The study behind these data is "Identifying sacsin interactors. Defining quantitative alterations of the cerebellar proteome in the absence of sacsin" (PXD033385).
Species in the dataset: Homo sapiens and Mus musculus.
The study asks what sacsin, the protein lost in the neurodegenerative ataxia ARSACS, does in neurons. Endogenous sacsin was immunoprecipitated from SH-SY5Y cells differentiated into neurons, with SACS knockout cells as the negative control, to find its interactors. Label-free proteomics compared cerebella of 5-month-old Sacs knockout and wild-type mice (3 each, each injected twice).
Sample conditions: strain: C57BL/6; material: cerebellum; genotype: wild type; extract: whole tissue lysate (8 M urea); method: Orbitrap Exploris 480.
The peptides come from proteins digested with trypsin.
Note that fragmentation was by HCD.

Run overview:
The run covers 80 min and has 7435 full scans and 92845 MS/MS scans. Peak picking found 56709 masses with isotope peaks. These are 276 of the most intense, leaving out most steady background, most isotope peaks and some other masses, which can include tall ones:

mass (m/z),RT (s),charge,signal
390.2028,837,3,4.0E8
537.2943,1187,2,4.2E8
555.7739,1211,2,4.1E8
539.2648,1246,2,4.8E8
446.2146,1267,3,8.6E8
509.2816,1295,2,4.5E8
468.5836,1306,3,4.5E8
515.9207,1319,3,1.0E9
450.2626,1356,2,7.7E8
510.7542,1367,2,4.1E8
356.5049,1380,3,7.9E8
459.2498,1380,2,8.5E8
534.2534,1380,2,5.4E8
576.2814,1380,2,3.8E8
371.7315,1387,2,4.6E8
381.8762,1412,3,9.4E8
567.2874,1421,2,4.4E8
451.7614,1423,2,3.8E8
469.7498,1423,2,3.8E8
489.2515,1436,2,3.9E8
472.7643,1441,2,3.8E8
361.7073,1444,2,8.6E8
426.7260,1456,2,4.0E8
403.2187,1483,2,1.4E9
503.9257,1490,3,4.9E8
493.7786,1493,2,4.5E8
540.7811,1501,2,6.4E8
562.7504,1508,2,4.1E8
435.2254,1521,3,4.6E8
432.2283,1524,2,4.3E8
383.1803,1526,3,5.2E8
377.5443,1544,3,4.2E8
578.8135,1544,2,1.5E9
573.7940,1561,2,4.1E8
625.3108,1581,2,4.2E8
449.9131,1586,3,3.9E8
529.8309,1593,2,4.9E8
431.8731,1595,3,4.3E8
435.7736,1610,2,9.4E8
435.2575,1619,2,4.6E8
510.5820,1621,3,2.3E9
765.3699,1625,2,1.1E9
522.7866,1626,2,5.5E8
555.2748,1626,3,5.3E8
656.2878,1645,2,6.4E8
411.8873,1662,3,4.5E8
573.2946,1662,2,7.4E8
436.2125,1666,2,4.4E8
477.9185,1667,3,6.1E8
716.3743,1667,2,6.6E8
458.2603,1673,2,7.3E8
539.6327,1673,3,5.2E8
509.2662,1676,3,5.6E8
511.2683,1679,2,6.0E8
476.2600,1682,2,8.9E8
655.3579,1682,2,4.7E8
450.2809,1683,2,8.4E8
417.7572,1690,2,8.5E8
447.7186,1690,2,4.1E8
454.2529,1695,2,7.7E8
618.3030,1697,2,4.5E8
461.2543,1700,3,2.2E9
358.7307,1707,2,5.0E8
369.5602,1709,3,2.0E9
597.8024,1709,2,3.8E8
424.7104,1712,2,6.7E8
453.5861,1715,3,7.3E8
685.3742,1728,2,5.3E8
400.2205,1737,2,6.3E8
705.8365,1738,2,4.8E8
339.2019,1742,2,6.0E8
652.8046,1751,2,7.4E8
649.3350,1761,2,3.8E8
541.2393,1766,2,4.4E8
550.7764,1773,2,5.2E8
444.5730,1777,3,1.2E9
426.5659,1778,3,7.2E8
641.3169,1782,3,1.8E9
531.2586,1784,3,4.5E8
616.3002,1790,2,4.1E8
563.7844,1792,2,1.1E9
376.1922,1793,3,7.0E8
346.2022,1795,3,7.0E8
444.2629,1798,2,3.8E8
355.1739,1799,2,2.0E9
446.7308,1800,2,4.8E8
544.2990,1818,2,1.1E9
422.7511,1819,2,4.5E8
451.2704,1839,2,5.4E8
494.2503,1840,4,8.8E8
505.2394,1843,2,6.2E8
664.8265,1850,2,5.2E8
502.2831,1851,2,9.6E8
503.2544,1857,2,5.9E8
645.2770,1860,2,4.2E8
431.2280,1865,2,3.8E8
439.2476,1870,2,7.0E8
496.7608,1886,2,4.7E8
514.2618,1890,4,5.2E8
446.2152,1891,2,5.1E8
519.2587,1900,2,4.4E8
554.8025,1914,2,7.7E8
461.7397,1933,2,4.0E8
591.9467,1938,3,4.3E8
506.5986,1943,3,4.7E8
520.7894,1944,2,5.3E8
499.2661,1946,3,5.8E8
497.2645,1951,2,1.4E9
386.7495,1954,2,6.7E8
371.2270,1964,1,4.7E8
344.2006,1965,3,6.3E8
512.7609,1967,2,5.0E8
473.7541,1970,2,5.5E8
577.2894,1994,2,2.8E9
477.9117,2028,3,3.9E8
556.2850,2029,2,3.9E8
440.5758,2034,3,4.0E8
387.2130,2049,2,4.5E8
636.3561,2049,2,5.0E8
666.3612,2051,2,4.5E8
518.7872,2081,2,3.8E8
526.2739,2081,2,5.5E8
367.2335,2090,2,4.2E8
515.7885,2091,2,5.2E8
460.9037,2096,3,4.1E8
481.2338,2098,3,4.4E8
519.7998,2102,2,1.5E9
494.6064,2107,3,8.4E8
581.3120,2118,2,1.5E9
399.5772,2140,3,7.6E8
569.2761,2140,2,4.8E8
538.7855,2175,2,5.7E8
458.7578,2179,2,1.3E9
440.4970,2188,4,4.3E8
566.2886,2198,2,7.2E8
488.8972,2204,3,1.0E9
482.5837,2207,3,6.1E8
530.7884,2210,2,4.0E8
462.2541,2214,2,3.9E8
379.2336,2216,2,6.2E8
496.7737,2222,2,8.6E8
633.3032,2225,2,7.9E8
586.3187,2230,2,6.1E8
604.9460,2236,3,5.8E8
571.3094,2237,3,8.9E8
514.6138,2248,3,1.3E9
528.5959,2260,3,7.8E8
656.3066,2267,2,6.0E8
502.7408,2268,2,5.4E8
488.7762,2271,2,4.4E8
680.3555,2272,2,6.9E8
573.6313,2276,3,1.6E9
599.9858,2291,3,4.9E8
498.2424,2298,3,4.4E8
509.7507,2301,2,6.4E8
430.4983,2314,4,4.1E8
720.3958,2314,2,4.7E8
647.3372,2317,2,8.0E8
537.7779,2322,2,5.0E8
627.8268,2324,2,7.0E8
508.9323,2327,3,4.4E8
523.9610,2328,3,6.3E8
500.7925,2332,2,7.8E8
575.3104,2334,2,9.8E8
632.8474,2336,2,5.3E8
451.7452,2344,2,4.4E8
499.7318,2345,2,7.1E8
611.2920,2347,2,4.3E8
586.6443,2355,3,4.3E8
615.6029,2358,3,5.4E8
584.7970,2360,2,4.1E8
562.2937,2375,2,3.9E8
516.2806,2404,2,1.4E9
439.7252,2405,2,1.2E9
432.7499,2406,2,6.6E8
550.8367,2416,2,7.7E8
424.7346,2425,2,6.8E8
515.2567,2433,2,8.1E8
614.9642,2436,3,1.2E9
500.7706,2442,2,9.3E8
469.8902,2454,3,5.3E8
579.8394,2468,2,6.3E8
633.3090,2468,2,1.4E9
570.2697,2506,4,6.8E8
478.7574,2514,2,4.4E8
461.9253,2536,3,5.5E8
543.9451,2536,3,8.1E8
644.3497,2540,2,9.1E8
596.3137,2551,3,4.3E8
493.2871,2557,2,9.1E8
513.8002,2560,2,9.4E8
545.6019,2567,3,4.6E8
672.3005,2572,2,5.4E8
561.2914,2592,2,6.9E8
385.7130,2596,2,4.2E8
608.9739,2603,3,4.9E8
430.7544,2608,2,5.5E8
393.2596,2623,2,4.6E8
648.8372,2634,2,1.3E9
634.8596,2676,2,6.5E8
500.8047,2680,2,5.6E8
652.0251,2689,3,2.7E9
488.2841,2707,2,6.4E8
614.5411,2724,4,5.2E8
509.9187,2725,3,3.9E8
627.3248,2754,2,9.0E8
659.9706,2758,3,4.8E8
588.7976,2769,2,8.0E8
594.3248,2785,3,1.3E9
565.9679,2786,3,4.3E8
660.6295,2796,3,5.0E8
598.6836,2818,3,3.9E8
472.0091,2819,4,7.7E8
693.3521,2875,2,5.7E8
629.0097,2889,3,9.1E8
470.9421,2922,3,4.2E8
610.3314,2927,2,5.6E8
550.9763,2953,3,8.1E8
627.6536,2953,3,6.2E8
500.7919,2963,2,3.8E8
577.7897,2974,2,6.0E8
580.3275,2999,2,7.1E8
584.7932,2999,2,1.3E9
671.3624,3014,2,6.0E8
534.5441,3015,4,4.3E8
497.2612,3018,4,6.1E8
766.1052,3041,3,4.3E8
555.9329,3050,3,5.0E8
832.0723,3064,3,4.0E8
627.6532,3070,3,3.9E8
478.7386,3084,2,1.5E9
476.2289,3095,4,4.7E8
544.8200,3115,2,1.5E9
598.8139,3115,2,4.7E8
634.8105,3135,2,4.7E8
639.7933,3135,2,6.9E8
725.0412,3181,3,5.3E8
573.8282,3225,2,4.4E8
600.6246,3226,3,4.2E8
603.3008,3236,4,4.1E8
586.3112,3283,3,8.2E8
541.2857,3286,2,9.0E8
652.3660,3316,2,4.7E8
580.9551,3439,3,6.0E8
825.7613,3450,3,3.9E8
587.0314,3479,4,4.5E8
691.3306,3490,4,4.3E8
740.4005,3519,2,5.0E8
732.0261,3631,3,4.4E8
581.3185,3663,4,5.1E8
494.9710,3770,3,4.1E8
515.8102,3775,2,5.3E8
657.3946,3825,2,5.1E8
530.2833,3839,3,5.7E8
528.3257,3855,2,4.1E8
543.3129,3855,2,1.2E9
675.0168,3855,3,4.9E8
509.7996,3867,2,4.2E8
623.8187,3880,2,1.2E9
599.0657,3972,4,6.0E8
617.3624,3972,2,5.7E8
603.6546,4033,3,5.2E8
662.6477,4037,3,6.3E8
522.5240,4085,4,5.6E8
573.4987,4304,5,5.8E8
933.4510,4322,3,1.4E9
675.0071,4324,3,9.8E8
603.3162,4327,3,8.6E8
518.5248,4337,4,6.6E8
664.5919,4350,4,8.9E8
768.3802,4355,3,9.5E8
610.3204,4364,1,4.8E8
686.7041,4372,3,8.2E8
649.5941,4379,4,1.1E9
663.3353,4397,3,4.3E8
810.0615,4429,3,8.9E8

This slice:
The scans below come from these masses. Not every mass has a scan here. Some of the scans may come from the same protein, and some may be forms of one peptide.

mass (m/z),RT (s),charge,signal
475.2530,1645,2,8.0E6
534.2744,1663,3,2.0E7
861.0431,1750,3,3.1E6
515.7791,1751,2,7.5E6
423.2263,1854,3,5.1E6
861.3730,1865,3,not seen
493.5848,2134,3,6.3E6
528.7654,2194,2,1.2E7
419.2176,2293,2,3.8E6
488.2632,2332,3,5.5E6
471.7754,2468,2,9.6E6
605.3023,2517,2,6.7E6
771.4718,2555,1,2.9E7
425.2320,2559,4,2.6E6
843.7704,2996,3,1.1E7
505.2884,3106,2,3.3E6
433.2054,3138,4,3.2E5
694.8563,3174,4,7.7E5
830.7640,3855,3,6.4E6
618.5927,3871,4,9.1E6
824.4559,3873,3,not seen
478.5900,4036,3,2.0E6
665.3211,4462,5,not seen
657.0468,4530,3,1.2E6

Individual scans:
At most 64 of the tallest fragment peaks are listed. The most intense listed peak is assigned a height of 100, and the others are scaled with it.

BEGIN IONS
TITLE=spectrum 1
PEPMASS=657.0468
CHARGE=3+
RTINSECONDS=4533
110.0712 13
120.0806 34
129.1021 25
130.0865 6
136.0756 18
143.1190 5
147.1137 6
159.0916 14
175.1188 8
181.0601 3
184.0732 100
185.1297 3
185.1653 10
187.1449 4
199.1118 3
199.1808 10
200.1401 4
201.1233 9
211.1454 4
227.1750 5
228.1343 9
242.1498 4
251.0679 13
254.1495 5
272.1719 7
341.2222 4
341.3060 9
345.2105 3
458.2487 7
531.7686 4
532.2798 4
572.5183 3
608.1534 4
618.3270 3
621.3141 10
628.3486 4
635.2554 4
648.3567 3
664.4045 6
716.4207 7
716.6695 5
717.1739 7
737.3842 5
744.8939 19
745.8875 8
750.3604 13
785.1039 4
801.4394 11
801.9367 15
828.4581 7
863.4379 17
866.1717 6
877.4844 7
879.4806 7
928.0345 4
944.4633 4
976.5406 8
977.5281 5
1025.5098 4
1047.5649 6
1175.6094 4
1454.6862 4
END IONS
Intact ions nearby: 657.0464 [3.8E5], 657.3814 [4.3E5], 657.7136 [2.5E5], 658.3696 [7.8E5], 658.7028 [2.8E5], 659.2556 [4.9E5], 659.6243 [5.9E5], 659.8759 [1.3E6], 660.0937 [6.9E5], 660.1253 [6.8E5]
Assignments:
y1 +R: 175.1188
y2 +P: 272.1719
y3 +W: 458.2487
y4 +Y: 621.3141
y5 +E: 750.3604
y6 +L: 863.4379
y7 +L: 976.5406
y8 +A: 1047.5649
y9 +Q: 1175.6094
b2 +LN: 228.1343
b3 +L: 341.2222
b7-NH3: 664.4045
a2: 200.1401
imm. Y: 136.0756
imm. W: 159.0916
ID: LNLGGLLLQALLEYWPR
Est. probability: 0.99

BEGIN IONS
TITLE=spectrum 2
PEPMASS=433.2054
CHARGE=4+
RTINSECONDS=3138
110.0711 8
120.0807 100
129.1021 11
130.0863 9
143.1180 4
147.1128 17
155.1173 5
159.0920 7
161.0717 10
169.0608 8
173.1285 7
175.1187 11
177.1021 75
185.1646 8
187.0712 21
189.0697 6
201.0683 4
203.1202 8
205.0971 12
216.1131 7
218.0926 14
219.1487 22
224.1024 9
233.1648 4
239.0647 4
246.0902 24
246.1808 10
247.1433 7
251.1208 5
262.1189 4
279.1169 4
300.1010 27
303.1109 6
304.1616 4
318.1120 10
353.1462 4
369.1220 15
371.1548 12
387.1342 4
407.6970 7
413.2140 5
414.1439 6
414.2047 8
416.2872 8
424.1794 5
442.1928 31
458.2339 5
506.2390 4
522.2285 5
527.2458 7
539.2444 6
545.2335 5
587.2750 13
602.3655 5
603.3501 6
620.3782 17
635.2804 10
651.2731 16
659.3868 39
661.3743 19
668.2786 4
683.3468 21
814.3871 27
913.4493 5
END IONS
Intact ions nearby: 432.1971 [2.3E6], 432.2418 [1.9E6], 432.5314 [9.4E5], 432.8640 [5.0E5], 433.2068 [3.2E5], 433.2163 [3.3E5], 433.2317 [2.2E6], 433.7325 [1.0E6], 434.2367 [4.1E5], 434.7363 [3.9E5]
Assignments:
y1 +K: 147.1128
y3 +HE: 413.2140
y6 +GVN: 683.3468
y7 +M: 814.3871
y7++: 407.6970
y8 +V: 913.4493
b4: 371.1548
b5 +A: 442.1928
b6 +P: 539.2444
y1-H2O: 129.1021
y1-NH3: 130.0863
y10-H2O++: 587.2750
b4-H2O: 353.1462
b5-H2O: 424.1794
imm. H: 110.0711
imm. F: 120.0807
ID: PSADAPMFVMGVNHEK
Est. probability: 0.99

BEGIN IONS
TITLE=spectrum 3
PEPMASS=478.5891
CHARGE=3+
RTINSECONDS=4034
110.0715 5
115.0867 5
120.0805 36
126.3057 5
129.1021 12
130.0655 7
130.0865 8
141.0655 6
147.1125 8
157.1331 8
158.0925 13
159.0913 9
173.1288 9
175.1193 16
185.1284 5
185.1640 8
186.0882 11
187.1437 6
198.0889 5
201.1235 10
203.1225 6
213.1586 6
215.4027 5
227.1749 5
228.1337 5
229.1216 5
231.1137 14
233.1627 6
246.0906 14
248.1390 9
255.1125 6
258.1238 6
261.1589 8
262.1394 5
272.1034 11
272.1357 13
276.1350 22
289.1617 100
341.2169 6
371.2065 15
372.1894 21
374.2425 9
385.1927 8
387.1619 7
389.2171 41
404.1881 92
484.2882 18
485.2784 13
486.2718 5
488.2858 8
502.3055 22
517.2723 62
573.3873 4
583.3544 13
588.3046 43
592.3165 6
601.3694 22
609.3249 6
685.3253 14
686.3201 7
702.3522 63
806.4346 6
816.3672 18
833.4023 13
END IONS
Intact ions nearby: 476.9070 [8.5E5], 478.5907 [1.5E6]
Assignments:
y1 +R: 175.1193
y2 +N: 289.1617
y3 +D: 404.1881
y4 +L: 517.2723
y5 +A: 588.3046
y6 +N: 702.3522
y7 +M: 833.4023
b2 +QF: 276.1350
b3 +I: 389.2171
b4 +L: 502.3055
b5 +V: 601.3694
y1-NH3: 158.0925
y2-NH3: 272.1357
y3-NH3: 387.1619
y6-NH3: 685.3253
y7-NH3: 816.3672
b2-H2O: 258.1238
b3-H2O: 371.2065
b3-NH3: 372.1894
b4-H2O: 484.2882
b4-NH3: 485.2784
b5-H2O: 583.3544
a2: 248.1390
internal-AL-CO: 157.1331
internal-AL: 185.1284
internal-LV-CO: 185.1640
internal-NA: 186.0882
internal-VM-CO: 203.1225
internal-LV: 213.1586
internal-IL: 227.1749
internal-VM: 231.1137
internal-FI-CO: 233.1627
internal-MN: 246.0906
internal-FI: 261.1589
internal-FIL: 374.2425
imm. F: 120.0805
ID: QFILVMNALDNR
Est. probability: 0.99

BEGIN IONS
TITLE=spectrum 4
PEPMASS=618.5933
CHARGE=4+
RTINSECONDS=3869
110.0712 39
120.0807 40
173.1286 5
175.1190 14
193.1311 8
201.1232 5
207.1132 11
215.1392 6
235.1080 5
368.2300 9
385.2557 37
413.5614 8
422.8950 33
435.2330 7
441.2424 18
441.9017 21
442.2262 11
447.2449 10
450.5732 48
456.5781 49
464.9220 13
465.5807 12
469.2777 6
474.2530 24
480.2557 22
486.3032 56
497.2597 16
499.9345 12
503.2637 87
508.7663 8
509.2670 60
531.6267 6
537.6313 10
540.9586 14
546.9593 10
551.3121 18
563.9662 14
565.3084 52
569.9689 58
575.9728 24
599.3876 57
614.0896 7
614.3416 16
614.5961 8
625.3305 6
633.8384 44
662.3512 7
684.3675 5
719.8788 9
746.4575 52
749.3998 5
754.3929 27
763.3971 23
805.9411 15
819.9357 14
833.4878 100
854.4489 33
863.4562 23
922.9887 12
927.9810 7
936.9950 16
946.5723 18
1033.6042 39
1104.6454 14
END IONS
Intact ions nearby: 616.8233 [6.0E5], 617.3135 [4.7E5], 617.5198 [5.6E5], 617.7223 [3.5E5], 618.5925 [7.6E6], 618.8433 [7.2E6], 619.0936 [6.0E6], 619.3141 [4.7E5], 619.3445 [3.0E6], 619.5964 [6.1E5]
Assignments:
y1 +R: 175.1190
y3 +PL: 385.2557
y3++: 193.1311
y4 +T: 486.3032
y5 +L: 599.3876
y6 +F: 746.4575
y7 +S: 833.4878
y8 +L: 946.5723
y9 +S: 1033.6042
y10 +A: 1104.6454
b8++: 435.2330
b9++ +F: 508.7663
b10++ +I: 565.3084
b11++ +H: 633.8384
b11+++: 422.8950
b12++ +T: 684.3675
b12+++: 456.5781
b13++ +A: 719.8788
b13+++: 480.2557
b14++ +S: 763.3971
b14+++: 509.2670
b15++ +L: 819.9357
b15+++: 546.9593
b16++ +S: 863.4562
b16+++: 575.9728
b17++ +F: 936.9950
y3-NH3: 368.2300
y4-NH3: 469.2777
b11-NH3++: 625.3305
b14-H2O++: 754.3929
b16-H2O++: 854.4489
b17-H2O++: 927.9810
precursor-H2O++++: 614.0896
precursor-NH3++++: 614.3416
internal-SL-CO: 173.1286
internal-SL: 201.1232
internal-SF-CO: 207.1132
internal-LT: 215.1392
internal-SF: 235.1080
imm. H: 110.0712
imm. F: 120.0807
precursor-NH3++++ 13C: 614.5961
ID: RLGAAERDFIHTASLSFLTPLR
Est. probability: 0.99

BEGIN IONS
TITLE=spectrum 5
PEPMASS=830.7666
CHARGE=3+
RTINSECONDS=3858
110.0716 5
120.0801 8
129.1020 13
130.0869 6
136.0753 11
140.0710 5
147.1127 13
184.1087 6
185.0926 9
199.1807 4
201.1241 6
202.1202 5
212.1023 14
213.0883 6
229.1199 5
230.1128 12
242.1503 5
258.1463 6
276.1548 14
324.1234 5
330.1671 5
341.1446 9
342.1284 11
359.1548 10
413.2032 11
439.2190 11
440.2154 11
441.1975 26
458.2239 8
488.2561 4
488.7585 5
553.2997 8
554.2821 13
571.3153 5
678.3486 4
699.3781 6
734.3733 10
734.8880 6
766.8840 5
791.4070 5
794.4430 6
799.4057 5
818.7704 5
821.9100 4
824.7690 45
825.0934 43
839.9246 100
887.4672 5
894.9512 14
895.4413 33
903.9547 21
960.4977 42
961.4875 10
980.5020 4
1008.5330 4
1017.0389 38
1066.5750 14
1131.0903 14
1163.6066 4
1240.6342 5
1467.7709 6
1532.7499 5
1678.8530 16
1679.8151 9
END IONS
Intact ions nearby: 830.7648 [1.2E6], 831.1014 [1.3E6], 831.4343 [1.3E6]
Assignments:
y1 +K: 147.1127
y2 +E: 276.1548
y3 +Y: 439.2190
y5 +FL: 699.3781
y12: 1467.7709
y12++: 734.3733
y13++ +N: 791.4070
y14 +P: 1678.8530
y14++: 839.9246
y15++ +Q: 903.9547
y16++ +L: 960.4977
y17++ +L: 1017.0389
y18++ +V: 1066.5750
y19++ +E: 1131.0903
b2 +QT: 230.1128
b3 +E: 359.1548
b4 +V: 458.2239
b5 +L: 571.3153
y1-H2O: 129.1020
y1-NH3: 130.0869
y2-H2O: 258.1463
y15-H2O++: 894.9512
y15-NH3++: 895.4413
y17-NH3++: 1008.5330
b2-H2O: 212.1023
b2-NH3: 213.0883
b3-H2O: 341.1446
b3-NH3: 342.1284
b4-H2O: 440.2154
b4-NH3: 441.1975
b5-H2O: 553.2997
b5-NH3: 554.2821
b7-H2O: 794.4430
b16-H2O++: 887.4672
b17-NH3++: 961.4875
b20-H2O++: 1163.6066
a2: 202.1202
precursor-H2O+++: 824.7690
precursor-NH3+++: 825.0934
internal-PS: 185.0926
internal-EV-CO: 201.1241
internal-EV: 229.1199
internal-LQ: 242.1503
internal-TEV: 330.1671
imm. F: 120.0801
imm. Y: 136.0753
ID: QTEVLLQPNPSARVEEFLYEK
Est. probability: 0.99

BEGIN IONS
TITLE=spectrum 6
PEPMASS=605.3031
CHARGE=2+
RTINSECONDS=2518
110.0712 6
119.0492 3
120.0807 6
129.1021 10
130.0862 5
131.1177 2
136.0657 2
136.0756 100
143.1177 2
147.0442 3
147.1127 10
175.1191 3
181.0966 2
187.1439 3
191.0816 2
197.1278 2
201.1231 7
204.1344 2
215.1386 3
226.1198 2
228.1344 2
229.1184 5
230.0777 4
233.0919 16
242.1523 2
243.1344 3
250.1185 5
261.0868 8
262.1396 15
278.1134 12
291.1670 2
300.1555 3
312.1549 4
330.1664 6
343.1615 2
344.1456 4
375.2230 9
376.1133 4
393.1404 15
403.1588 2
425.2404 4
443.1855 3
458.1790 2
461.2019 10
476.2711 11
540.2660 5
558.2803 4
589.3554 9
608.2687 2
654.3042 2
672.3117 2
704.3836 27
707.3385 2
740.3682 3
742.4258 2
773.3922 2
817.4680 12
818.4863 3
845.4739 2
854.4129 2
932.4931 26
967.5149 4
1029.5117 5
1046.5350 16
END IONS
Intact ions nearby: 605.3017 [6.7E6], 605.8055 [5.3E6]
Assignments:
y1 +K: 147.1127
y2 +D: 262.1396
y3 +I: 375.2230
y4 +T: 476.2711
y5 +L: 589.3554
y6 +D: 704.3836
y7 +I: 817.4680
y8 +D: 932.4931
y9 +N: 1046.5350
b2 +YN: 278.1134
b3 +D: 393.1404
y1-H2O: 129.1021
y1-NH3: 130.0862
y9-NH3: 1029.5117
b2-NH3: 261.0868
b3-NH3: 376.1133
a2: 250.1185
internal-LT-CO: 187.1439
internal-LT-H2O: 197.1278
internal-DI-CO: 201.1231
internal-LT: 215.1386
internal-DI: 229.1184
internal-ND: 230.0777
internal-DLT-H2O: 312.1549
internal-DLT: 330.1664
internal-NDI: 343.1615
internal-DID: 344.1456
imm. Y: 136.0756
ID: YNDIDLTIDK
Est. probability: 0.99

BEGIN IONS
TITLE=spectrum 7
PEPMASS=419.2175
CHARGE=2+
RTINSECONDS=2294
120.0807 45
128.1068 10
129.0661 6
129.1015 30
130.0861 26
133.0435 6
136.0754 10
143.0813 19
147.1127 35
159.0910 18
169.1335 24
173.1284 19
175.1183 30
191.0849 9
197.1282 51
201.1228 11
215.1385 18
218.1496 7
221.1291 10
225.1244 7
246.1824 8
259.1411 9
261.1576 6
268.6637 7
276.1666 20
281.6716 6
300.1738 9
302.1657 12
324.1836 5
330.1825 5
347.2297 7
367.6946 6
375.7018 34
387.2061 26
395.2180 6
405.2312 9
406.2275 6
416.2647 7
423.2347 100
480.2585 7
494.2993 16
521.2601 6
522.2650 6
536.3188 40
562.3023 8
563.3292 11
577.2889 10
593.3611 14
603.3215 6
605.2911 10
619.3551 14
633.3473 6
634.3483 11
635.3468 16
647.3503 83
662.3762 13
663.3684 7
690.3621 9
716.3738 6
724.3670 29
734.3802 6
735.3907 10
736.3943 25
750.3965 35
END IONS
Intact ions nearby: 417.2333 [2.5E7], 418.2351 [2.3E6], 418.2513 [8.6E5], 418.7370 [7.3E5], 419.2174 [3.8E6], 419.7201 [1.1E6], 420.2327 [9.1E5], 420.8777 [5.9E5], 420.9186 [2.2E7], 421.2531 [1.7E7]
Assignments:
y1 +R: 175.1183
y2 +T: 276.1666
y3 +F: 423.2347
y4 +L: 536.3188
y4++: 268.6637
y5 +T(-18.01): 619.3551
y6 +M: 750.3965
y6++: 375.7018
y2-NH3: 259.1411
a2: 191.0849
imm. F: 120.0807
ID: SMT(-18.01)LFTR
Est. probability: 0.90

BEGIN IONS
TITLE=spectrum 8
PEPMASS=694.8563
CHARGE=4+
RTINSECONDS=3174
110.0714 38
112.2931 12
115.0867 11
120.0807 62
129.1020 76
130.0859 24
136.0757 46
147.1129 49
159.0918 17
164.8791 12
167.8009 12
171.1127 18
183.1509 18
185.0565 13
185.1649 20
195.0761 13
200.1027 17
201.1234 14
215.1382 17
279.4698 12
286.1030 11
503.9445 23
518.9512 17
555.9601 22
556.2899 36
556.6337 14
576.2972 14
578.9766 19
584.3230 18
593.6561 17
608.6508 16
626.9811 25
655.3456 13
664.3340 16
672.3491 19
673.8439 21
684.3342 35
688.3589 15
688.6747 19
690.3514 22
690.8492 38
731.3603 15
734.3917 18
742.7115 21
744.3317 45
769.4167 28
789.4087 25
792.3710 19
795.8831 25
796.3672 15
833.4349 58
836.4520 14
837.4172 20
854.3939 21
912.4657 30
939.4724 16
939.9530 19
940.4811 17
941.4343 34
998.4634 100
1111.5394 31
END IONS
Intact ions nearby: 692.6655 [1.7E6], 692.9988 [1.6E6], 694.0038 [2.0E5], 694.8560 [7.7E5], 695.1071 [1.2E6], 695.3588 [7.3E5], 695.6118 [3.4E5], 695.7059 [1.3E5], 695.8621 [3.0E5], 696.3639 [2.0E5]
Assignments:
y1 +K: 147.1129
y7: 854.3939
y8 +S: 941.4343
y9 +G: 998.4634
y10 +I: 1111.5394
b7: 744.3317
b14++: 769.4167
b15++ +Q: 833.4349
b15+++: 555.9601
b16+++ +I: 593.6561
b21+++: 742.7115
y1-H2O: 129.1020
y1-NH3: 130.0859
precursor-H2O++++: 690.3514
imm. F: 120.0807
imm. W: 159.0918
b15+++ 13C: 556.2899
ID: RTENGADDRLKPLAQIGSTSDAFWK
Est. probability: 0.90

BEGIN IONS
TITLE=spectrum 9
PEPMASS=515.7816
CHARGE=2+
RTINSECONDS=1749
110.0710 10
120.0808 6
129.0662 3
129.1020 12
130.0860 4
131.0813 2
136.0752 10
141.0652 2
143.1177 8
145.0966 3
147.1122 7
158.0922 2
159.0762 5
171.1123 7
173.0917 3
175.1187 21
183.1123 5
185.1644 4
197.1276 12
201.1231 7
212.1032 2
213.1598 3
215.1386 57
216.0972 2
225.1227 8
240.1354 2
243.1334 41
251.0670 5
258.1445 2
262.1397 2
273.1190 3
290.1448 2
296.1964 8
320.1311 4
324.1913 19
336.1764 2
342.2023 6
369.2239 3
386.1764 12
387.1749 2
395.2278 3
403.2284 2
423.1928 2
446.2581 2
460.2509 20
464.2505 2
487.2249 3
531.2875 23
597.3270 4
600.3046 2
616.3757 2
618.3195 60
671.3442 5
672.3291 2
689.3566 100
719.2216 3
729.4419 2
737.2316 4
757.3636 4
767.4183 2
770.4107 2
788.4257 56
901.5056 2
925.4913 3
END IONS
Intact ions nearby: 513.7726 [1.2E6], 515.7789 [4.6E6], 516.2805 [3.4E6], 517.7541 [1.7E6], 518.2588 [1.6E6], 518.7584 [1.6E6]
Assignments:
y1 +R: 175.1187
y2 +D: 290.1448
y3 +L: 403.2284
y4 +G: 460.2509
y5 +A: 531.2875
y6 +S: 618.3195
y7 +A: 689.3566
y8 +V: 788.4257
y9 +L: 901.5056
b2 +EL: 243.1334
b3 +V: 342.2023
y1-NH3: 158.0922
y2-NH3: 273.1190
y6-H2O: 600.3046
y7-H2O: 671.3442
y7-NH3: 672.3291
y7-H2O++: 336.1764
y8-H2O: 770.4107
b2-H2O: 225.1227
b3-H2O: 324.1913
b4-H2O: 395.2278
a2: 215.1386
internal-AG: 129.0662
internal-AS-CO: 131.0813
internal-AS-H2O: 141.0652
internal-VA-CO: 143.1177
internal-AS: 159.0762
internal-VA: 171.1123
internal-LV-CO: 185.1644
internal-LV: 213.1598
internal-SAG: 216.0972
internal-VAS-H2O: 240.1354
internal-VAS: 258.1445
ID: ELVASAGLDR
Est. probability: 0.99

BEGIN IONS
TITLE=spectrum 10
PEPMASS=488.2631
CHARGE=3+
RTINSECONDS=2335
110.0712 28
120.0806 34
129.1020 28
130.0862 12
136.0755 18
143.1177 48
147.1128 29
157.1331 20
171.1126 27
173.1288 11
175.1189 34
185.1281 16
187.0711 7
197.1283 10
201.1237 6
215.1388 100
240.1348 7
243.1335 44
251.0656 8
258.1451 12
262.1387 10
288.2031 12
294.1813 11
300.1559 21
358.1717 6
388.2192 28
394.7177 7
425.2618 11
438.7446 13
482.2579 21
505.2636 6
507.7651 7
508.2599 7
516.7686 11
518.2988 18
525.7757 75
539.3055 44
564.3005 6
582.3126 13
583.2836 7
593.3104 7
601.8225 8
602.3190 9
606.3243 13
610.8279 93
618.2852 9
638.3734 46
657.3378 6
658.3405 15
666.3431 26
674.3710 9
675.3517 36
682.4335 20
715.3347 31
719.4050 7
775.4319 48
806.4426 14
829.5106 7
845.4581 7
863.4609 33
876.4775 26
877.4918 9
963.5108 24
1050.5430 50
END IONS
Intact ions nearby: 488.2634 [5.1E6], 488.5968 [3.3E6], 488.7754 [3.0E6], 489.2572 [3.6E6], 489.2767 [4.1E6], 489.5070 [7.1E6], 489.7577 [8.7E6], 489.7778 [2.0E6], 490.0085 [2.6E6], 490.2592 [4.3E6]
Assignments:
y1 +R: 175.1189
y2 +L: 288.2031
y3 +H: 425.2618
y4 +N: 539.3055
y5 +V: 638.3734
y6 +H: 775.4319
y6++: 388.2192
y7 +T: 876.4775
y7++: 438.7446
y8 +S: 963.5108
y8++: 482.2579
y9 +S: 1050.5430
y9++: 525.7757
y10++ +I: 582.3126
y11++ +G: 610.8279
y12++ +E: 675.3517
b2 +LE: 243.1335
b3 +G: 300.1559
y9-H2O++: 516.7686
y11-H2O++: 601.8225
y11-NH3++: 602.3190
y12-H2O++: 666.3431
a2: 215.1388
internal-GI-CO: 143.1177
internal-GI: 171.1126
internal-IS-CO: 173.1288
internal-EG: 187.0711
internal-IS: 201.1237
internal-GIS-H2O: 240.1348
internal-GIS: 258.1451
imm. H: 110.0712
ID: LEGISSTHVNHLR
Est. probability: 0.99

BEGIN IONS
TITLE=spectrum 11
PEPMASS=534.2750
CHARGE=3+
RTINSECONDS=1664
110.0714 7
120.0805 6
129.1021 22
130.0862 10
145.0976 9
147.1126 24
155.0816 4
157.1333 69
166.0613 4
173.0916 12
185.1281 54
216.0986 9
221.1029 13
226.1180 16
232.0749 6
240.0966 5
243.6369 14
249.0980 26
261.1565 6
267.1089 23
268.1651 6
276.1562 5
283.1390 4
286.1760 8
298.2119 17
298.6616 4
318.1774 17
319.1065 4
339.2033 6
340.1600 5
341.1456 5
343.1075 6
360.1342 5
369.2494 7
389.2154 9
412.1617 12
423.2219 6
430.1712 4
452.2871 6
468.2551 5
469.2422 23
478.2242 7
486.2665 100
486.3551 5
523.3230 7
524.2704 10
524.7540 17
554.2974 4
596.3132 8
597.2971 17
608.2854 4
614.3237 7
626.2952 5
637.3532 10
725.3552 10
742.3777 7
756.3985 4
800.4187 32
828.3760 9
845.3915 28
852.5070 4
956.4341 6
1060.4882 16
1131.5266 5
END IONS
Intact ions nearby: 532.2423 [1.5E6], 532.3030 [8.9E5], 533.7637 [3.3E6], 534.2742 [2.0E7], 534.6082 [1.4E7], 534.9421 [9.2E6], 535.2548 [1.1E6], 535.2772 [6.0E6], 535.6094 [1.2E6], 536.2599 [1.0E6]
Assignments:
y1 +K: 147.1126
y2 +N: 261.1565
y3 +G: 318.1774
y4 +A: 389.2154
y5 +P: 486.2665
y5++: 243.6369
y6 +Q: 614.3237
y7 +Q: 742.3777
y8 +C: 845.3915
y10 +SQ: 1060.4882
y11 +A: 1131.5266
b2 +AL: 185.1281
b3 +L: 298.2119
b4 +A: 369.2494
y1-H2O: 129.1021
y1-NH3: 130.0862
y5-NH3: 469.2422
y6-NH3: 597.2971
y7-NH3: 725.3552
y9-NH3: 956.4341
b5-H2O: 452.2871
b6-H2O: 523.3230
a2: 157.1333
internal-AT-CO: 145.0976
internal-AT-H2O: 155.0816
internal-AT: 173.0916
internal-SQ: 216.0986
internal-QP: 226.1180
internal-QC: 232.0749
internal-LAT-H2O: 268.1651
internal-LAT: 286.1760
internal-SQC: 319.1065
internal-PAGN: 340.1600
internal-QCQ: 360.1342
ID: ALLATASQCQQPAGNK
Est. probability: 0.99

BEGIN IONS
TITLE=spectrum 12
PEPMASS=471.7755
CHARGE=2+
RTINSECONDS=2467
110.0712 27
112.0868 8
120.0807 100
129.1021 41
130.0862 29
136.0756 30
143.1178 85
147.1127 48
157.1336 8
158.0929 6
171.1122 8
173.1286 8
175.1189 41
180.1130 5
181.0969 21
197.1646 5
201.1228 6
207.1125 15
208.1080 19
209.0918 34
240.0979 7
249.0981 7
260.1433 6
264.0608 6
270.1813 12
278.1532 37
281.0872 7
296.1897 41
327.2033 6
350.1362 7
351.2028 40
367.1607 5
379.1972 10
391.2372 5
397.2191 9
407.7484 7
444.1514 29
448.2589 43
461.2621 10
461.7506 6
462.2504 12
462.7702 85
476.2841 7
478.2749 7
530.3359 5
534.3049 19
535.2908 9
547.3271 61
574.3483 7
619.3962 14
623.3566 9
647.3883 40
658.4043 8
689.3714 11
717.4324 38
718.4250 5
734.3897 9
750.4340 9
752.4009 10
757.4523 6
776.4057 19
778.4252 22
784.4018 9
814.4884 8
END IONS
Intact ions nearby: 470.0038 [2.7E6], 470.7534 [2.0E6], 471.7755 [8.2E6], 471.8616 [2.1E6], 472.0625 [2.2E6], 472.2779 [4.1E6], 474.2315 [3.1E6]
Assignments:
y1 +K: 147.1127
y2 +M: 278.1532
y3 +L: 391.2372
y4 +G: 448.2589
y5 +V: 547.3271
y7 +GI: 717.4324
y8 +P: 814.4884
y8++: 407.7484
y1-H2O: 129.1021
y1-NH3: 130.0862
y2-H2O: 260.1433
b2-H2O: 208.1080
b2-NH3: 209.0918
b4-NH3: 379.1972
b6-H2O: 534.3049
b6-NH3: 535.2908
b7-H2O: 647.3883
b8-H2O: 778.4252
precursor-H2O++: 462.7702
internal-GI-CO: 143.1178
internal-GI: 171.1122
internal-GIV: 270.1813
internal-GIVG: 327.2033
ID: QPGIVGLMK
Est. probability: 0.99

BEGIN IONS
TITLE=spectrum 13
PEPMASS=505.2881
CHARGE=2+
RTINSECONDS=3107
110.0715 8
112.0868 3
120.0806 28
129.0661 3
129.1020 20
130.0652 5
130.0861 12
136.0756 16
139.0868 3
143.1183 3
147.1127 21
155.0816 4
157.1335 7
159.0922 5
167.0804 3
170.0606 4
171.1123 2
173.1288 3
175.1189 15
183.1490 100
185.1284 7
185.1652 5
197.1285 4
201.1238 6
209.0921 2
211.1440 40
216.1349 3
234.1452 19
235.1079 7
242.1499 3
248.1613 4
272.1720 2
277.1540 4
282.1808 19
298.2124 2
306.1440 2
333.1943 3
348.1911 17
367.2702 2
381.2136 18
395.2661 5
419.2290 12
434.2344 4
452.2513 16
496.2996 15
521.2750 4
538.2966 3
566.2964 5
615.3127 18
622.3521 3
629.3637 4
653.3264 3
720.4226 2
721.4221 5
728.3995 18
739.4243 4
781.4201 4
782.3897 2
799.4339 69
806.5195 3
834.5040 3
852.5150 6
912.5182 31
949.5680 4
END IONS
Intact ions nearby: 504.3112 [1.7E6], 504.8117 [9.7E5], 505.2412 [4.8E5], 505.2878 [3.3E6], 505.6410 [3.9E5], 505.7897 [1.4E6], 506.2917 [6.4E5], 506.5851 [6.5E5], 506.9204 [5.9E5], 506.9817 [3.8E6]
Assignments:
y1 +K: 147.1127
y2 +S: 234.1452
y3 +F: 381.2136
y4 +A: 452.2513
y5 +Y: 615.3127
y6 +L: 728.3995
y7 +A: 799.4339
y8 +L: 912.5182
b2 +PL: 211.1440
b3 +A: 282.1808
b4 +L: 395.2661
b6 +YA: 629.3637
y1-H2O: 129.1020
y1-NH3: 130.0861
y2-H2O: 216.1349
y7-H2O: 781.4201
a2: 183.1490
a4: 367.2702
internal-LA-CO: 157.1335
internal-LA: 185.1284
internal-YA: 235.1079
internal-LY: 277.1540
internal-LAL: 298.2124
internal-AFS: 306.1440
internal-ALY: 348.1911
internal-ALYA: 419.2290
imm. F: 120.0806
imm. Y: 136.0756
ID: PLALYAFSK
Est. probability: 0.99

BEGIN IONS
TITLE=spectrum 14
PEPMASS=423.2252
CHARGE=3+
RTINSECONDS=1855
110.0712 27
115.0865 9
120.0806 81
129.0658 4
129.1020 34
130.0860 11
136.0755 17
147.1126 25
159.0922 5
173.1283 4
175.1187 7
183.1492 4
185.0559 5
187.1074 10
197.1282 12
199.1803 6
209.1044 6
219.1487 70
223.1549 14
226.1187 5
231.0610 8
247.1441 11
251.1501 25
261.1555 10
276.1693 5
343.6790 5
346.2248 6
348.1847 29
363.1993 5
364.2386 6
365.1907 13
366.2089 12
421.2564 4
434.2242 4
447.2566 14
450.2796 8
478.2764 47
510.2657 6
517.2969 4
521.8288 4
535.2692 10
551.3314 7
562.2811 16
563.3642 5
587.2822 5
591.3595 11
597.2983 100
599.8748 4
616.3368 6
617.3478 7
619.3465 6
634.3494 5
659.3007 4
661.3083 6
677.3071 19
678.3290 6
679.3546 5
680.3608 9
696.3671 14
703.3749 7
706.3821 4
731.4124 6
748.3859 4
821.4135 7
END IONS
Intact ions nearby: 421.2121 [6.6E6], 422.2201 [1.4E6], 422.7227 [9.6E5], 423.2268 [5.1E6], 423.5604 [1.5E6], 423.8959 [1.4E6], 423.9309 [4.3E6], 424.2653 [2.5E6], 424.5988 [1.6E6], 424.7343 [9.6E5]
Assignments:
y1 +K: 147.1126
y2 +N: 261.1555
y3 +S: 348.1847
y4 +V: 447.2566
y5 +D: 562.2811
y6 +D: 677.3071
b2 +HL: 251.1501
b3 +I: 364.2386
b4 +G: 421.2564
b5 +G: 478.2764
b6 +L: 591.3595
b7 +D: 706.3821
b8 +D: 821.4135
y1-H2O: 129.1020
y1-NH3: 130.0860
y6-H2O: 659.3007
b3-H2O: 346.2248
a2: 223.1549
a5: 450.2796
a6: 563.3642
imm. H: 110.0712
ID: HLIGGLDDVSNK
Est. probability: 0.99

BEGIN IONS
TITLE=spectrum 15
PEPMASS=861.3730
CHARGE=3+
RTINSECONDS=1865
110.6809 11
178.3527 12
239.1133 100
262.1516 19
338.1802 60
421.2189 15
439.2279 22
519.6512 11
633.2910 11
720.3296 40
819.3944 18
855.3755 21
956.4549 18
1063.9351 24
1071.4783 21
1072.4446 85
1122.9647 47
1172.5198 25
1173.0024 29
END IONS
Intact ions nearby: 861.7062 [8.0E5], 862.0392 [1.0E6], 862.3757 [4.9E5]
Assignments:
y2 +SR: 262.1516
y6: 633.2910
y7 +S: 720.3296
y8 +V: 819.3944
y9 +H: 956.4549
y10 +N(+0.98): 1071.4783
y19++: 1072.4446
y20++ +T: 1122.9647
y21++ +V: 1172.5198
b2 +TH: 239.1133
b3 +V: 338.1802
b4 +T: 439.2279
y19-NH3++: 1063.9351
b4-H2O: 421.2189
precursor-H2O+++: 855.3755
ID: THVTPMDEEENEVN(+0.98)HVSGGQESR
Est. probability: 0.85

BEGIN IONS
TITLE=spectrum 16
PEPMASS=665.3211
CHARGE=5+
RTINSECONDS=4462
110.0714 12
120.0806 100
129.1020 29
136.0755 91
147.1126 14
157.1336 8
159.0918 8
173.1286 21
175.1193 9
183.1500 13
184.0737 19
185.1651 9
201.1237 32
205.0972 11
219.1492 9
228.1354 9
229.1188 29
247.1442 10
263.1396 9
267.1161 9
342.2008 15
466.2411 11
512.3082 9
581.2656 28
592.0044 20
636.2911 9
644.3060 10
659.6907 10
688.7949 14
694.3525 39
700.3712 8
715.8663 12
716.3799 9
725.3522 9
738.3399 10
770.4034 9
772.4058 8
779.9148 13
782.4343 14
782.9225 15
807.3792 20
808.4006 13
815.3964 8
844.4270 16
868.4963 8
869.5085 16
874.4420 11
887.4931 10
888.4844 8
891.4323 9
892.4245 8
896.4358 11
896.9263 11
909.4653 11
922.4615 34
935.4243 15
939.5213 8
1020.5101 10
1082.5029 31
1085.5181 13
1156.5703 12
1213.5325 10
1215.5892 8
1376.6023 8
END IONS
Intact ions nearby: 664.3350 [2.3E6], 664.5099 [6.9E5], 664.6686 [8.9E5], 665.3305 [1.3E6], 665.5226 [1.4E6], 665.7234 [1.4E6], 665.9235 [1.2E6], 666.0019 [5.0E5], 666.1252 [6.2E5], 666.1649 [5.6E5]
Assignments:
y1 +K: 147.1126
y6: 644.3060
y7 +Y: 807.3792
y8 +Q: 935.4243
y9 +F: 1082.5029
y10 +M: 1213.5325
y11 +Y: 1376.6023
y11++: 688.7949
y12++ +V: 738.3399
b2 +VE: 229.1188
b3 +I: 342.2008
b5 +VA: 512.3082
y1-H2O: 129.1020
a2: 201.1237
internal-IN: 228.1354
internal-VY: 263.1396
internal-PFIDLN: 700.3712
imm. H: 110.0714
imm. F: 120.0806
imm. Y: 136.0755
ID: VEIVAINDPFIDLNYMVYMFQYDSTHGK
Est. probability: 0.90

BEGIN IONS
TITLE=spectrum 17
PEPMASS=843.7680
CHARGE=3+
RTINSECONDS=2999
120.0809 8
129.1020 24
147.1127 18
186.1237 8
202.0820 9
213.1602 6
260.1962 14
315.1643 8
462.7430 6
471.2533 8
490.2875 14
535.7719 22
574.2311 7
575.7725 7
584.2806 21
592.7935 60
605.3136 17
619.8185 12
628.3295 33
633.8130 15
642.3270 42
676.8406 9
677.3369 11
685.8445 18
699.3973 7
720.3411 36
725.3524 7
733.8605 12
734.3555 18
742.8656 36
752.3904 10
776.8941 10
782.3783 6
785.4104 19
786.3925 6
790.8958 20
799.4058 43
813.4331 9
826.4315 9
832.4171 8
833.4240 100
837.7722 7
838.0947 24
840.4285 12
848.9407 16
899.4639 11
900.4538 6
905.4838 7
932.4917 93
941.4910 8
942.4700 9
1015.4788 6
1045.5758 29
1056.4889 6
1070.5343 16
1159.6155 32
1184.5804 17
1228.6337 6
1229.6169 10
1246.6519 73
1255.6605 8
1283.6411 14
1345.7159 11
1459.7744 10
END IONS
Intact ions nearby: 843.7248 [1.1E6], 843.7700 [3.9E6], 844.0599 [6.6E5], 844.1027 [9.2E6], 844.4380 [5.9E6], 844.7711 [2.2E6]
Assignments:
y1 +K: 147.1127
y2 +L: 260.1962
y4 +TE: 490.2875
y5 +D: 605.3136
y6 +D: 720.3411
y7 +I: 833.4240
y8 +V: 932.4917
y9 +L: 1045.5758
y10 +N: 1159.6155
y11 +S: 1246.6519
y12 +V: 1345.7159
y13 +N: 1459.7744
b5: 699.3973
b6 +N: 813.4331
b7 +Q: 941.4910
b7++: 471.2533
b8 +E: 1070.5343
b8++: 535.7719
b9 +N: 1184.5804
b9++: 592.7935
b10 +V: 1283.6411
b10++: 642.3270
b11++ +S: 685.8445
b12++ +N: 742.8656
b13++ +L: 799.4058
b14++ +V: 848.9407
b15++ +I: 905.4838
y1-H2O: 129.1020
y11-H2O: 1228.6337
y11-NH3: 1229.6169
y14-NH3++: 786.3925
b9-NH3++: 584.2806
b10-NH3++: 633.8130
b11-H2O++: 676.8406
b11-NH3++: 677.3369
b12-H2O++: 733.8605
b12-NH3++: 734.3555
b13-NH3++: 790.8958
b14-NH3++: 840.4285
a10: 1255.6605
precursor-H2O+++: 837.7722
precursor-NH3+++: 838.0947
internal-SN: 202.0820
internal-LV: 213.1602
internal-SNL: 315.1643
ID: KWRVENQENVSNLVIDDTELK
Est. probability: 0.99

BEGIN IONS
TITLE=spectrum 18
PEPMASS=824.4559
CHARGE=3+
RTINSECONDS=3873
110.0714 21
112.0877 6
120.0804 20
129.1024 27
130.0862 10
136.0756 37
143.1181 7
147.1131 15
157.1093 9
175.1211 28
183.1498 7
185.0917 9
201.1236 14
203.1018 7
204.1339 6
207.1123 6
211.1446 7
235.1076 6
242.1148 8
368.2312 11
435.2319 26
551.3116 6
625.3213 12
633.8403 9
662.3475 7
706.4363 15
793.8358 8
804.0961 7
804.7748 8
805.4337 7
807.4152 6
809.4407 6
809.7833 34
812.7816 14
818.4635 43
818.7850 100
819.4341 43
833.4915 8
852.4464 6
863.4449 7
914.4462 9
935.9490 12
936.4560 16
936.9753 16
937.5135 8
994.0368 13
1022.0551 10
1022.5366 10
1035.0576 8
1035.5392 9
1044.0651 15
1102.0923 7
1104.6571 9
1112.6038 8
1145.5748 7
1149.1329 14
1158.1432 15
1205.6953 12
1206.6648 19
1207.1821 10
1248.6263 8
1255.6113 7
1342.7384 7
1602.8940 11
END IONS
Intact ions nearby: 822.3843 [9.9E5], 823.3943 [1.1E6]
The same neutral mass as scan 4, in a different charge state and at about the same time. Recurring here: scan 4's b8++, b11++, b16++, b17++, y1, y7 and y10.
Assignments:
y1 +R: 175.1211
y7: 833.4915
y10 +ASL: 1104.6571
y11 +T: 1205.6953
y12 +H: 1342.7384
y14 +FI: 1602.8940
y16++ +RD: 937.5135
y21++: 1158.1432
b8++: 435.2319
b11++ +FIH: 633.8403
b16++: 863.4449
b17++ +F: 936.9753
b19++ +LT: 1044.0651
b21++ +PL: 1149.1329
y1-H2O: 157.1093
y3-NH3: 368.2312
b8-NH3: 852.4464
b10-NH3: 1112.6038
b11-NH3++: 625.3213
b19-H2O++: 1035.0576
b19-NH3++: 1035.5392
precursor-H2O+++: 818.4635
precursor-NH3+++: 818.7850
internal-PL-CO: 183.1498
internal-SL: 201.1236
internal-SF-CO: 207.1123
internal-PL: 211.1446
internal-SF: 235.1076
imm. H: 110.0714
imm. R-NH3: 112.0877
imm. F: 120.0804
ID: RLGAAERDFIHTASLSFLTPLR
Est. probability: 0.99

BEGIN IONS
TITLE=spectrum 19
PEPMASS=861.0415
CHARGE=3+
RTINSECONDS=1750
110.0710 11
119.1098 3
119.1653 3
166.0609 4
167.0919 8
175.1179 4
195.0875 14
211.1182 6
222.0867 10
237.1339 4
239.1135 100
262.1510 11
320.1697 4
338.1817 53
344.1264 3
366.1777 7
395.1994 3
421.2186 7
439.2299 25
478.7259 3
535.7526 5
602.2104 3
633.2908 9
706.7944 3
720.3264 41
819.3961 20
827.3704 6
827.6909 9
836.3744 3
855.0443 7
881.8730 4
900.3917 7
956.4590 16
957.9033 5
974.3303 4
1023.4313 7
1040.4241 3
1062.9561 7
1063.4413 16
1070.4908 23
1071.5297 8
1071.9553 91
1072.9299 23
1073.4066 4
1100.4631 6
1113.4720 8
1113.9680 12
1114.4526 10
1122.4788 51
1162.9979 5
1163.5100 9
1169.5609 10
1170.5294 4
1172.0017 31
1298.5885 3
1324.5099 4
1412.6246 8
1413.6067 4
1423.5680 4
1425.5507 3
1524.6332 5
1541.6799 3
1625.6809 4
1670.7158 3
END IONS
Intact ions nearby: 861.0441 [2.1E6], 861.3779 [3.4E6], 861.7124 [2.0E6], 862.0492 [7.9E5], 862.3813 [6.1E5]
Relative to scan 15, this peptide measures about 0.99 Da lighter. Shared peaks include scan 15's b2, b3, b4, y2, y6, y7, y8 and y9. Moved by the same mass, divided by the ion's charge: that scan's y10 to 1070.4908, y19++ to 1071.9553, y20++ to 1122.4788, y21++ to 1172.0017.
Assignments:
y1 +R: 175.1179
y2 +S: 262.1510
y6: 633.2908
y7 +S: 720.3264
y8 +V: 819.3961
y9 +H: 956.4590
y9++: 478.7259
y10 +N: 1070.4908
y10++: 535.7526
y11 +V: 1169.5609
y12 +E: 1298.5885
y13 +N: 1412.6246
y14 +E: 1541.6799
y15 +E: 1670.7158
y16++ +E: 900.3917
y17++ +D: 957.9033
y18++ +M: 1023.4313
y19++ +P: 1071.9553
y20++ +T: 1122.4788
y21++ +V: 1172.0017
b2 +TH: 239.1135
b3 +V: 338.1817
b4 +T: 439.2299
b9: 1040.4241
b12++ +ENE: 706.7944
b14 +VN: 1625.6809
b15++ +H: 881.8730
y15-NH3++: 827.3704
y19-H2O++: 1062.9561
y19-NH3++: 1063.4413
y20-H2O++: 1113.4720
y20-NH3++: 1113.9680
y21-H2O++: 1162.9979
y21-NH3++: 1163.5100
b3-H2O: 320.1697
b4-H2O: 421.2186
a2: 211.1182
precursor-H2O+++: 855.0443
internal-HV: 237.1339
internal-PMD: 344.1264
internal-PMDEE: 602.2104
imm. H: 110.0710
ID: THVTPMDEEENEVNHVSGGQESR
Est. probability: 0.99

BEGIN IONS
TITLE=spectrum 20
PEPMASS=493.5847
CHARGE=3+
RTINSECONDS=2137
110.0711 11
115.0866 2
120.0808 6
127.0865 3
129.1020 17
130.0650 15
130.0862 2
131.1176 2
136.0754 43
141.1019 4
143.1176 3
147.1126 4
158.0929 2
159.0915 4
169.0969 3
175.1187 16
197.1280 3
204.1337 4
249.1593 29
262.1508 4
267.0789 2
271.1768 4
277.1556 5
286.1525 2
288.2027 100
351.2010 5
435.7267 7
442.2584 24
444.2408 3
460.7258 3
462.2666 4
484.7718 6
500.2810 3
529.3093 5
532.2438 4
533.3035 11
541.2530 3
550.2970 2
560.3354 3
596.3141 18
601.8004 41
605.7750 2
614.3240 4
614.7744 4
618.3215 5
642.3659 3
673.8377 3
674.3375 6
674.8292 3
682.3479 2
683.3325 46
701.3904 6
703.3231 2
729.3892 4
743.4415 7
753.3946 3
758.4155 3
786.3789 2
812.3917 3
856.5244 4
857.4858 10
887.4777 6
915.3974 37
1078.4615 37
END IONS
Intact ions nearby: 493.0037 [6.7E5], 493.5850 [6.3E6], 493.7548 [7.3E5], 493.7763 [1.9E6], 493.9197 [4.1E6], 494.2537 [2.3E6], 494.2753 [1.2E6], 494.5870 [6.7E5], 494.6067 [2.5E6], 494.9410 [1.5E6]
Assignments:
y1 +R: 175.1187
y2 +I: 288.2027
y4 +PD: 500.2810
y5 +N: 614.3240
y7++ +LR: 442.2584
y9++ +TD: 550.2970
y10++ +C: 601.8004
y11++ +Y: 683.3325
b2 +IY: 277.1556
y1-NH3: 158.0929
y2-NH3: 271.1768
y5-H2O: 596.3141
y6-NH3: 753.3946
a2: 249.1593
internal-YC: 267.0789
imm. Y: 136.0754
ID: IYCTDLRNPDIR
Est. probability: 0.99

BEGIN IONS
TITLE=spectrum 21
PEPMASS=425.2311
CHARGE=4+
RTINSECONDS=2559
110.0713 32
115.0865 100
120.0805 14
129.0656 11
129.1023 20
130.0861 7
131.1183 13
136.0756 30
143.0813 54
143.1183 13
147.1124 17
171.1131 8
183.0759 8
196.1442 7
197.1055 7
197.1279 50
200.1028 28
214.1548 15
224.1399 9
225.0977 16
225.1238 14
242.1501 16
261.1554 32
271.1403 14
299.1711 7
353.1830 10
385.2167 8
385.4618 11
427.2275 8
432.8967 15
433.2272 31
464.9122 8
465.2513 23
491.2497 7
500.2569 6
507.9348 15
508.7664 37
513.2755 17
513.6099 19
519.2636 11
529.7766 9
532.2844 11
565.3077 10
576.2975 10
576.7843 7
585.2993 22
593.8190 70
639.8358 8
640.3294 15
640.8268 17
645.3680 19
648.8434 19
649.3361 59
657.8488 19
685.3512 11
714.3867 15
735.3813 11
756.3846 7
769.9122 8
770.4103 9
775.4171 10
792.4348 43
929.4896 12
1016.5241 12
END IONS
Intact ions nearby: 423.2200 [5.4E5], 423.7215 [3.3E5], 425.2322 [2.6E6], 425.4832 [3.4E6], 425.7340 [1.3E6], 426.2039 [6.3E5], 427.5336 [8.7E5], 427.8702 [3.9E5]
Assignments:
y1 +K: 147.1124
y2 +N: 261.1554
y4 +RD: 532.2844
y5 +L: 645.3680
y6 +F: 792.4348
y7 +H: 929.4896
y7++: 465.2513
y8 +S: 1016.5241
y8++: 508.7664
y9++ +L: 565.3077
y10++ +G: 593.8190
y11++ +Q: 657.8488
y12++ +L: 714.3867
b2 +AA: 143.0813
b3 +Q: 271.1403
y1-H2O: 129.1023
y1-NH3: 130.0861
y8-NH3++: 500.2569
y11-H2O++: 648.8434
y11-NH3++: 649.3361
y13-NH3++: 769.9122
a2: 115.0865
internal-GL-CO: 143.1183
internal-GL: 171.1131
internal-AQ: 200.1028
internal-QL-CO: 214.1548
internal-SH: 225.0977
internal-QL: 242.1501
internal-LQG: 299.1711
internal-LRD: 385.2167
internal-QLQG: 427.2275
imm. H: 110.0713
imm. F: 120.0805
y13-NH3++ 13C: 770.4103
ID: AAQLQGLSHFLRDNK
Est. probability: 0.99

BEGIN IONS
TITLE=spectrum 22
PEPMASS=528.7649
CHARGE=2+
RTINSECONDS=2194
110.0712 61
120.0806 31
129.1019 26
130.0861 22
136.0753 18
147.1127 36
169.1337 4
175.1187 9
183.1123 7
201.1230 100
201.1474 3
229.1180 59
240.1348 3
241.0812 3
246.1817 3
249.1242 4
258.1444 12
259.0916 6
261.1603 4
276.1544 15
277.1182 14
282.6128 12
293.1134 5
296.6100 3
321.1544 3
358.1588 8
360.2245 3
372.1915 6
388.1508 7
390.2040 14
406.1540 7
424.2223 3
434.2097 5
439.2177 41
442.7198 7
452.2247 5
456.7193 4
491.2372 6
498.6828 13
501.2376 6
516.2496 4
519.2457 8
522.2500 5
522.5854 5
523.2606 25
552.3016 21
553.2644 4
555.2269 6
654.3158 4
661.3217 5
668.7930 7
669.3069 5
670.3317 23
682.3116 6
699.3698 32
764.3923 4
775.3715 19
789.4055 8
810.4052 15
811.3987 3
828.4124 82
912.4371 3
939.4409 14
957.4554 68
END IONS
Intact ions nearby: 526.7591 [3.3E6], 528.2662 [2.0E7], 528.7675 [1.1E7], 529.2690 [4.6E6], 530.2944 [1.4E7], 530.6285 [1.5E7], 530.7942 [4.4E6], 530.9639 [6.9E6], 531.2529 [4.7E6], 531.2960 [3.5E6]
Against scan 5, the neutral mass is about 1433.76 Da lighter. Shared peaks include that scan's y1, y2, y3 and y5.
Assignments:
y1 +K: 147.1127
y2 +E: 276.1544
y3 +Y: 439.2177
y4 +L: 552.3016
y5 +F: 699.3698
y6 +E: 828.4124
y7 +E: 957.4554
b2 +VE: 229.1180
b3 +E: 358.1588
y1-H2O: 129.1019
y1-NH3: 130.0861
y2-H2O: 258.1444
y6-H2O: 810.4052
y7-H2O: 939.4409
a2: 201.1230
internal-EE-H2O: 241.0812
internal-EF-CO: 249.1242
internal-EE: 259.0916
internal-FL: 261.1603
internal-EF: 277.1182
internal-YE: 293.1134
internal-EFL-H2O: 372.1915
internal-EFL: 390.2040
internal-FLY: 424.2223
internal-EEFL: 519.2457
internal-EFLY: 553.2644
imm. F: 120.0806
imm. Y: 136.0753
ID: VEEFLYEK
Est. probability: 0.99

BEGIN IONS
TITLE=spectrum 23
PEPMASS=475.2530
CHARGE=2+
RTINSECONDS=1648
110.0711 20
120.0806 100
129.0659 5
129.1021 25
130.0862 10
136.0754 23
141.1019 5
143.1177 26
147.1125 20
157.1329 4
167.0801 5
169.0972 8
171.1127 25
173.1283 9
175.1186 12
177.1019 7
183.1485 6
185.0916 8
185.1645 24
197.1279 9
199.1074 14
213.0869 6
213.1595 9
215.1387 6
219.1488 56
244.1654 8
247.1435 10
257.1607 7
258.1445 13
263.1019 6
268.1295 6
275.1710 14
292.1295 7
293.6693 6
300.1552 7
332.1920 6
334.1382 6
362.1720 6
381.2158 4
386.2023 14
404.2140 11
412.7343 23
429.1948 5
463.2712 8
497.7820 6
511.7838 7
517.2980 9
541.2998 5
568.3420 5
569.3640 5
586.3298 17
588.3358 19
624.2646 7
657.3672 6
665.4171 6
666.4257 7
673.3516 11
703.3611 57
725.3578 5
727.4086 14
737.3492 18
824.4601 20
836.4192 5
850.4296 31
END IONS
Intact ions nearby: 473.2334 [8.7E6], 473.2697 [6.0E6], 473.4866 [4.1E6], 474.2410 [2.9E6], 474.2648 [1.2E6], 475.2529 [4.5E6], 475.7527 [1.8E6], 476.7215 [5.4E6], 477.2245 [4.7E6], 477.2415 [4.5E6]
Assignments:
y1 +K: 147.1125
y2 +Q: 275.1710
y3 +E: 404.2140
y4 +I: 517.2980
y5 +A: 588.3358
y6 +D: 703.3611
y7 +F: 850.4296
b2 +VF: 247.1435
b3 +D: 362.1720
y1-H2O: 129.1021
y1-NH3: 130.0862
y2-H2O: 257.1607
y2-NH3: 258.1445
y3-H2O: 386.2023
a2: 219.1488
internal-FD: 263.1019
internal-DAI: 300.1552
internal-FDA: 334.1382
internal-DAIE: 429.1948
imm. F: 120.0806
ID: VFDAIEQK
Est. probability: 0.99

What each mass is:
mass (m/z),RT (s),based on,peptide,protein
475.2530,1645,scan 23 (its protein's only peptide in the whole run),VFDAIEQK,Inf2 (rests on one peptide)
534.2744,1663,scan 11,ALLATASQCQQPAGNK,Cap1
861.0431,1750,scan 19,THVTPMDEEENEVNHVSGGQESR,Wdr48
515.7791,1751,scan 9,ELVASAGLDR,Wdr48
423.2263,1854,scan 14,HLIGGLDDVSNK,Prkg1
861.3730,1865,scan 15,THVTPMDEEENEVN(+0.98)HVSGGQESR,Wdr48
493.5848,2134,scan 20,IYCTDLRNPDIR,Wdr48
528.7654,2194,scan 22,VEEFLYEK,Sh3glb2
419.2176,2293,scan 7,SMT(-18.01)LFTR,Thyn1
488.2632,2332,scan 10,LEGISSTHVNHLR,Sh3glb2
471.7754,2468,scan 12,QPGIVGLMK,Thyn1
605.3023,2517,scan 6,YNDIDLTIDK,Gclc
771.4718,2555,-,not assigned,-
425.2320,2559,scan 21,AAQLQGLSHFLRDNK,Aldh3b1
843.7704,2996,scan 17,KWRVENQENVSNLVIDDTELK,Cap1
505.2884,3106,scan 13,PLALYAFSK,Aldh3b1
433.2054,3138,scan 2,PSADAPMFVMGVNHEK,Gapdh
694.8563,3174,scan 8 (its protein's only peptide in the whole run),RTENGADDRLKPLAQIGSTSDAFWK,Ashwin (Q922M7) (rests on one peptide)
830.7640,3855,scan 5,QTEVLLQPNPSARVEEFLYEK,Sh3glb2
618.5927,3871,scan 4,RLGAAERDFIHTASLSFLTPLR,Sh3glb2
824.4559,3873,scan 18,RLGAAERDFIHTASLSFLTPLR,Sh3glb2
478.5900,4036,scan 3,QFILVMNALDNR,Uba2
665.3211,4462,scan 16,VEIVAINDPFIDLNYMVYMFQYDSTHGK,Gapdh
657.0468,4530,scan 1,LNLGGLLLQALLEYWPR,Wdr48

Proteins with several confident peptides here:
- Scans 1, 9, 15, 19 and 20: 4 peptides of WD repeat-containing protein 48 (Wdr48, Q8BH57). These scans cover residues 130-139, 276-287 and 460-499 of its 676 residues.
- Scans 2 and 16: 2 peptides of Glyceraldehyde-3-phosphate dehydrogenase (Gapdh, P16858). These scans cover residues 26-53 and 122-137 of its 333 residues.
- Scans 4, 5, 10, 18 and 22: 4 peptides of Endophilin-B2 (Sh3glb2, Q8R3V5). These scans cover residues 59-79, 124-145 and 239-251 of its 400 residues.
- Scans 7 and 12: 2 peptides of Thymocyte nuclear protein 1 (Thyn1, Q91YJ3). These scans cover residues 121-129 and 195-201 of its 226 residues.
- Scans 11 and 17: 2 peptides of Adenylyl cyclase-associated protein 1 (Cap1, P40124). These scans cover residues 84-99 and 327-347 of its 474 residues.
- Scans 13 and 21: 2 peptides of Aldehyde dehydrogenase family 3 member B1 (Aldh3b1, Q80VQ0). These scans cover residues 27-41 and 361-369 of its 468 residues.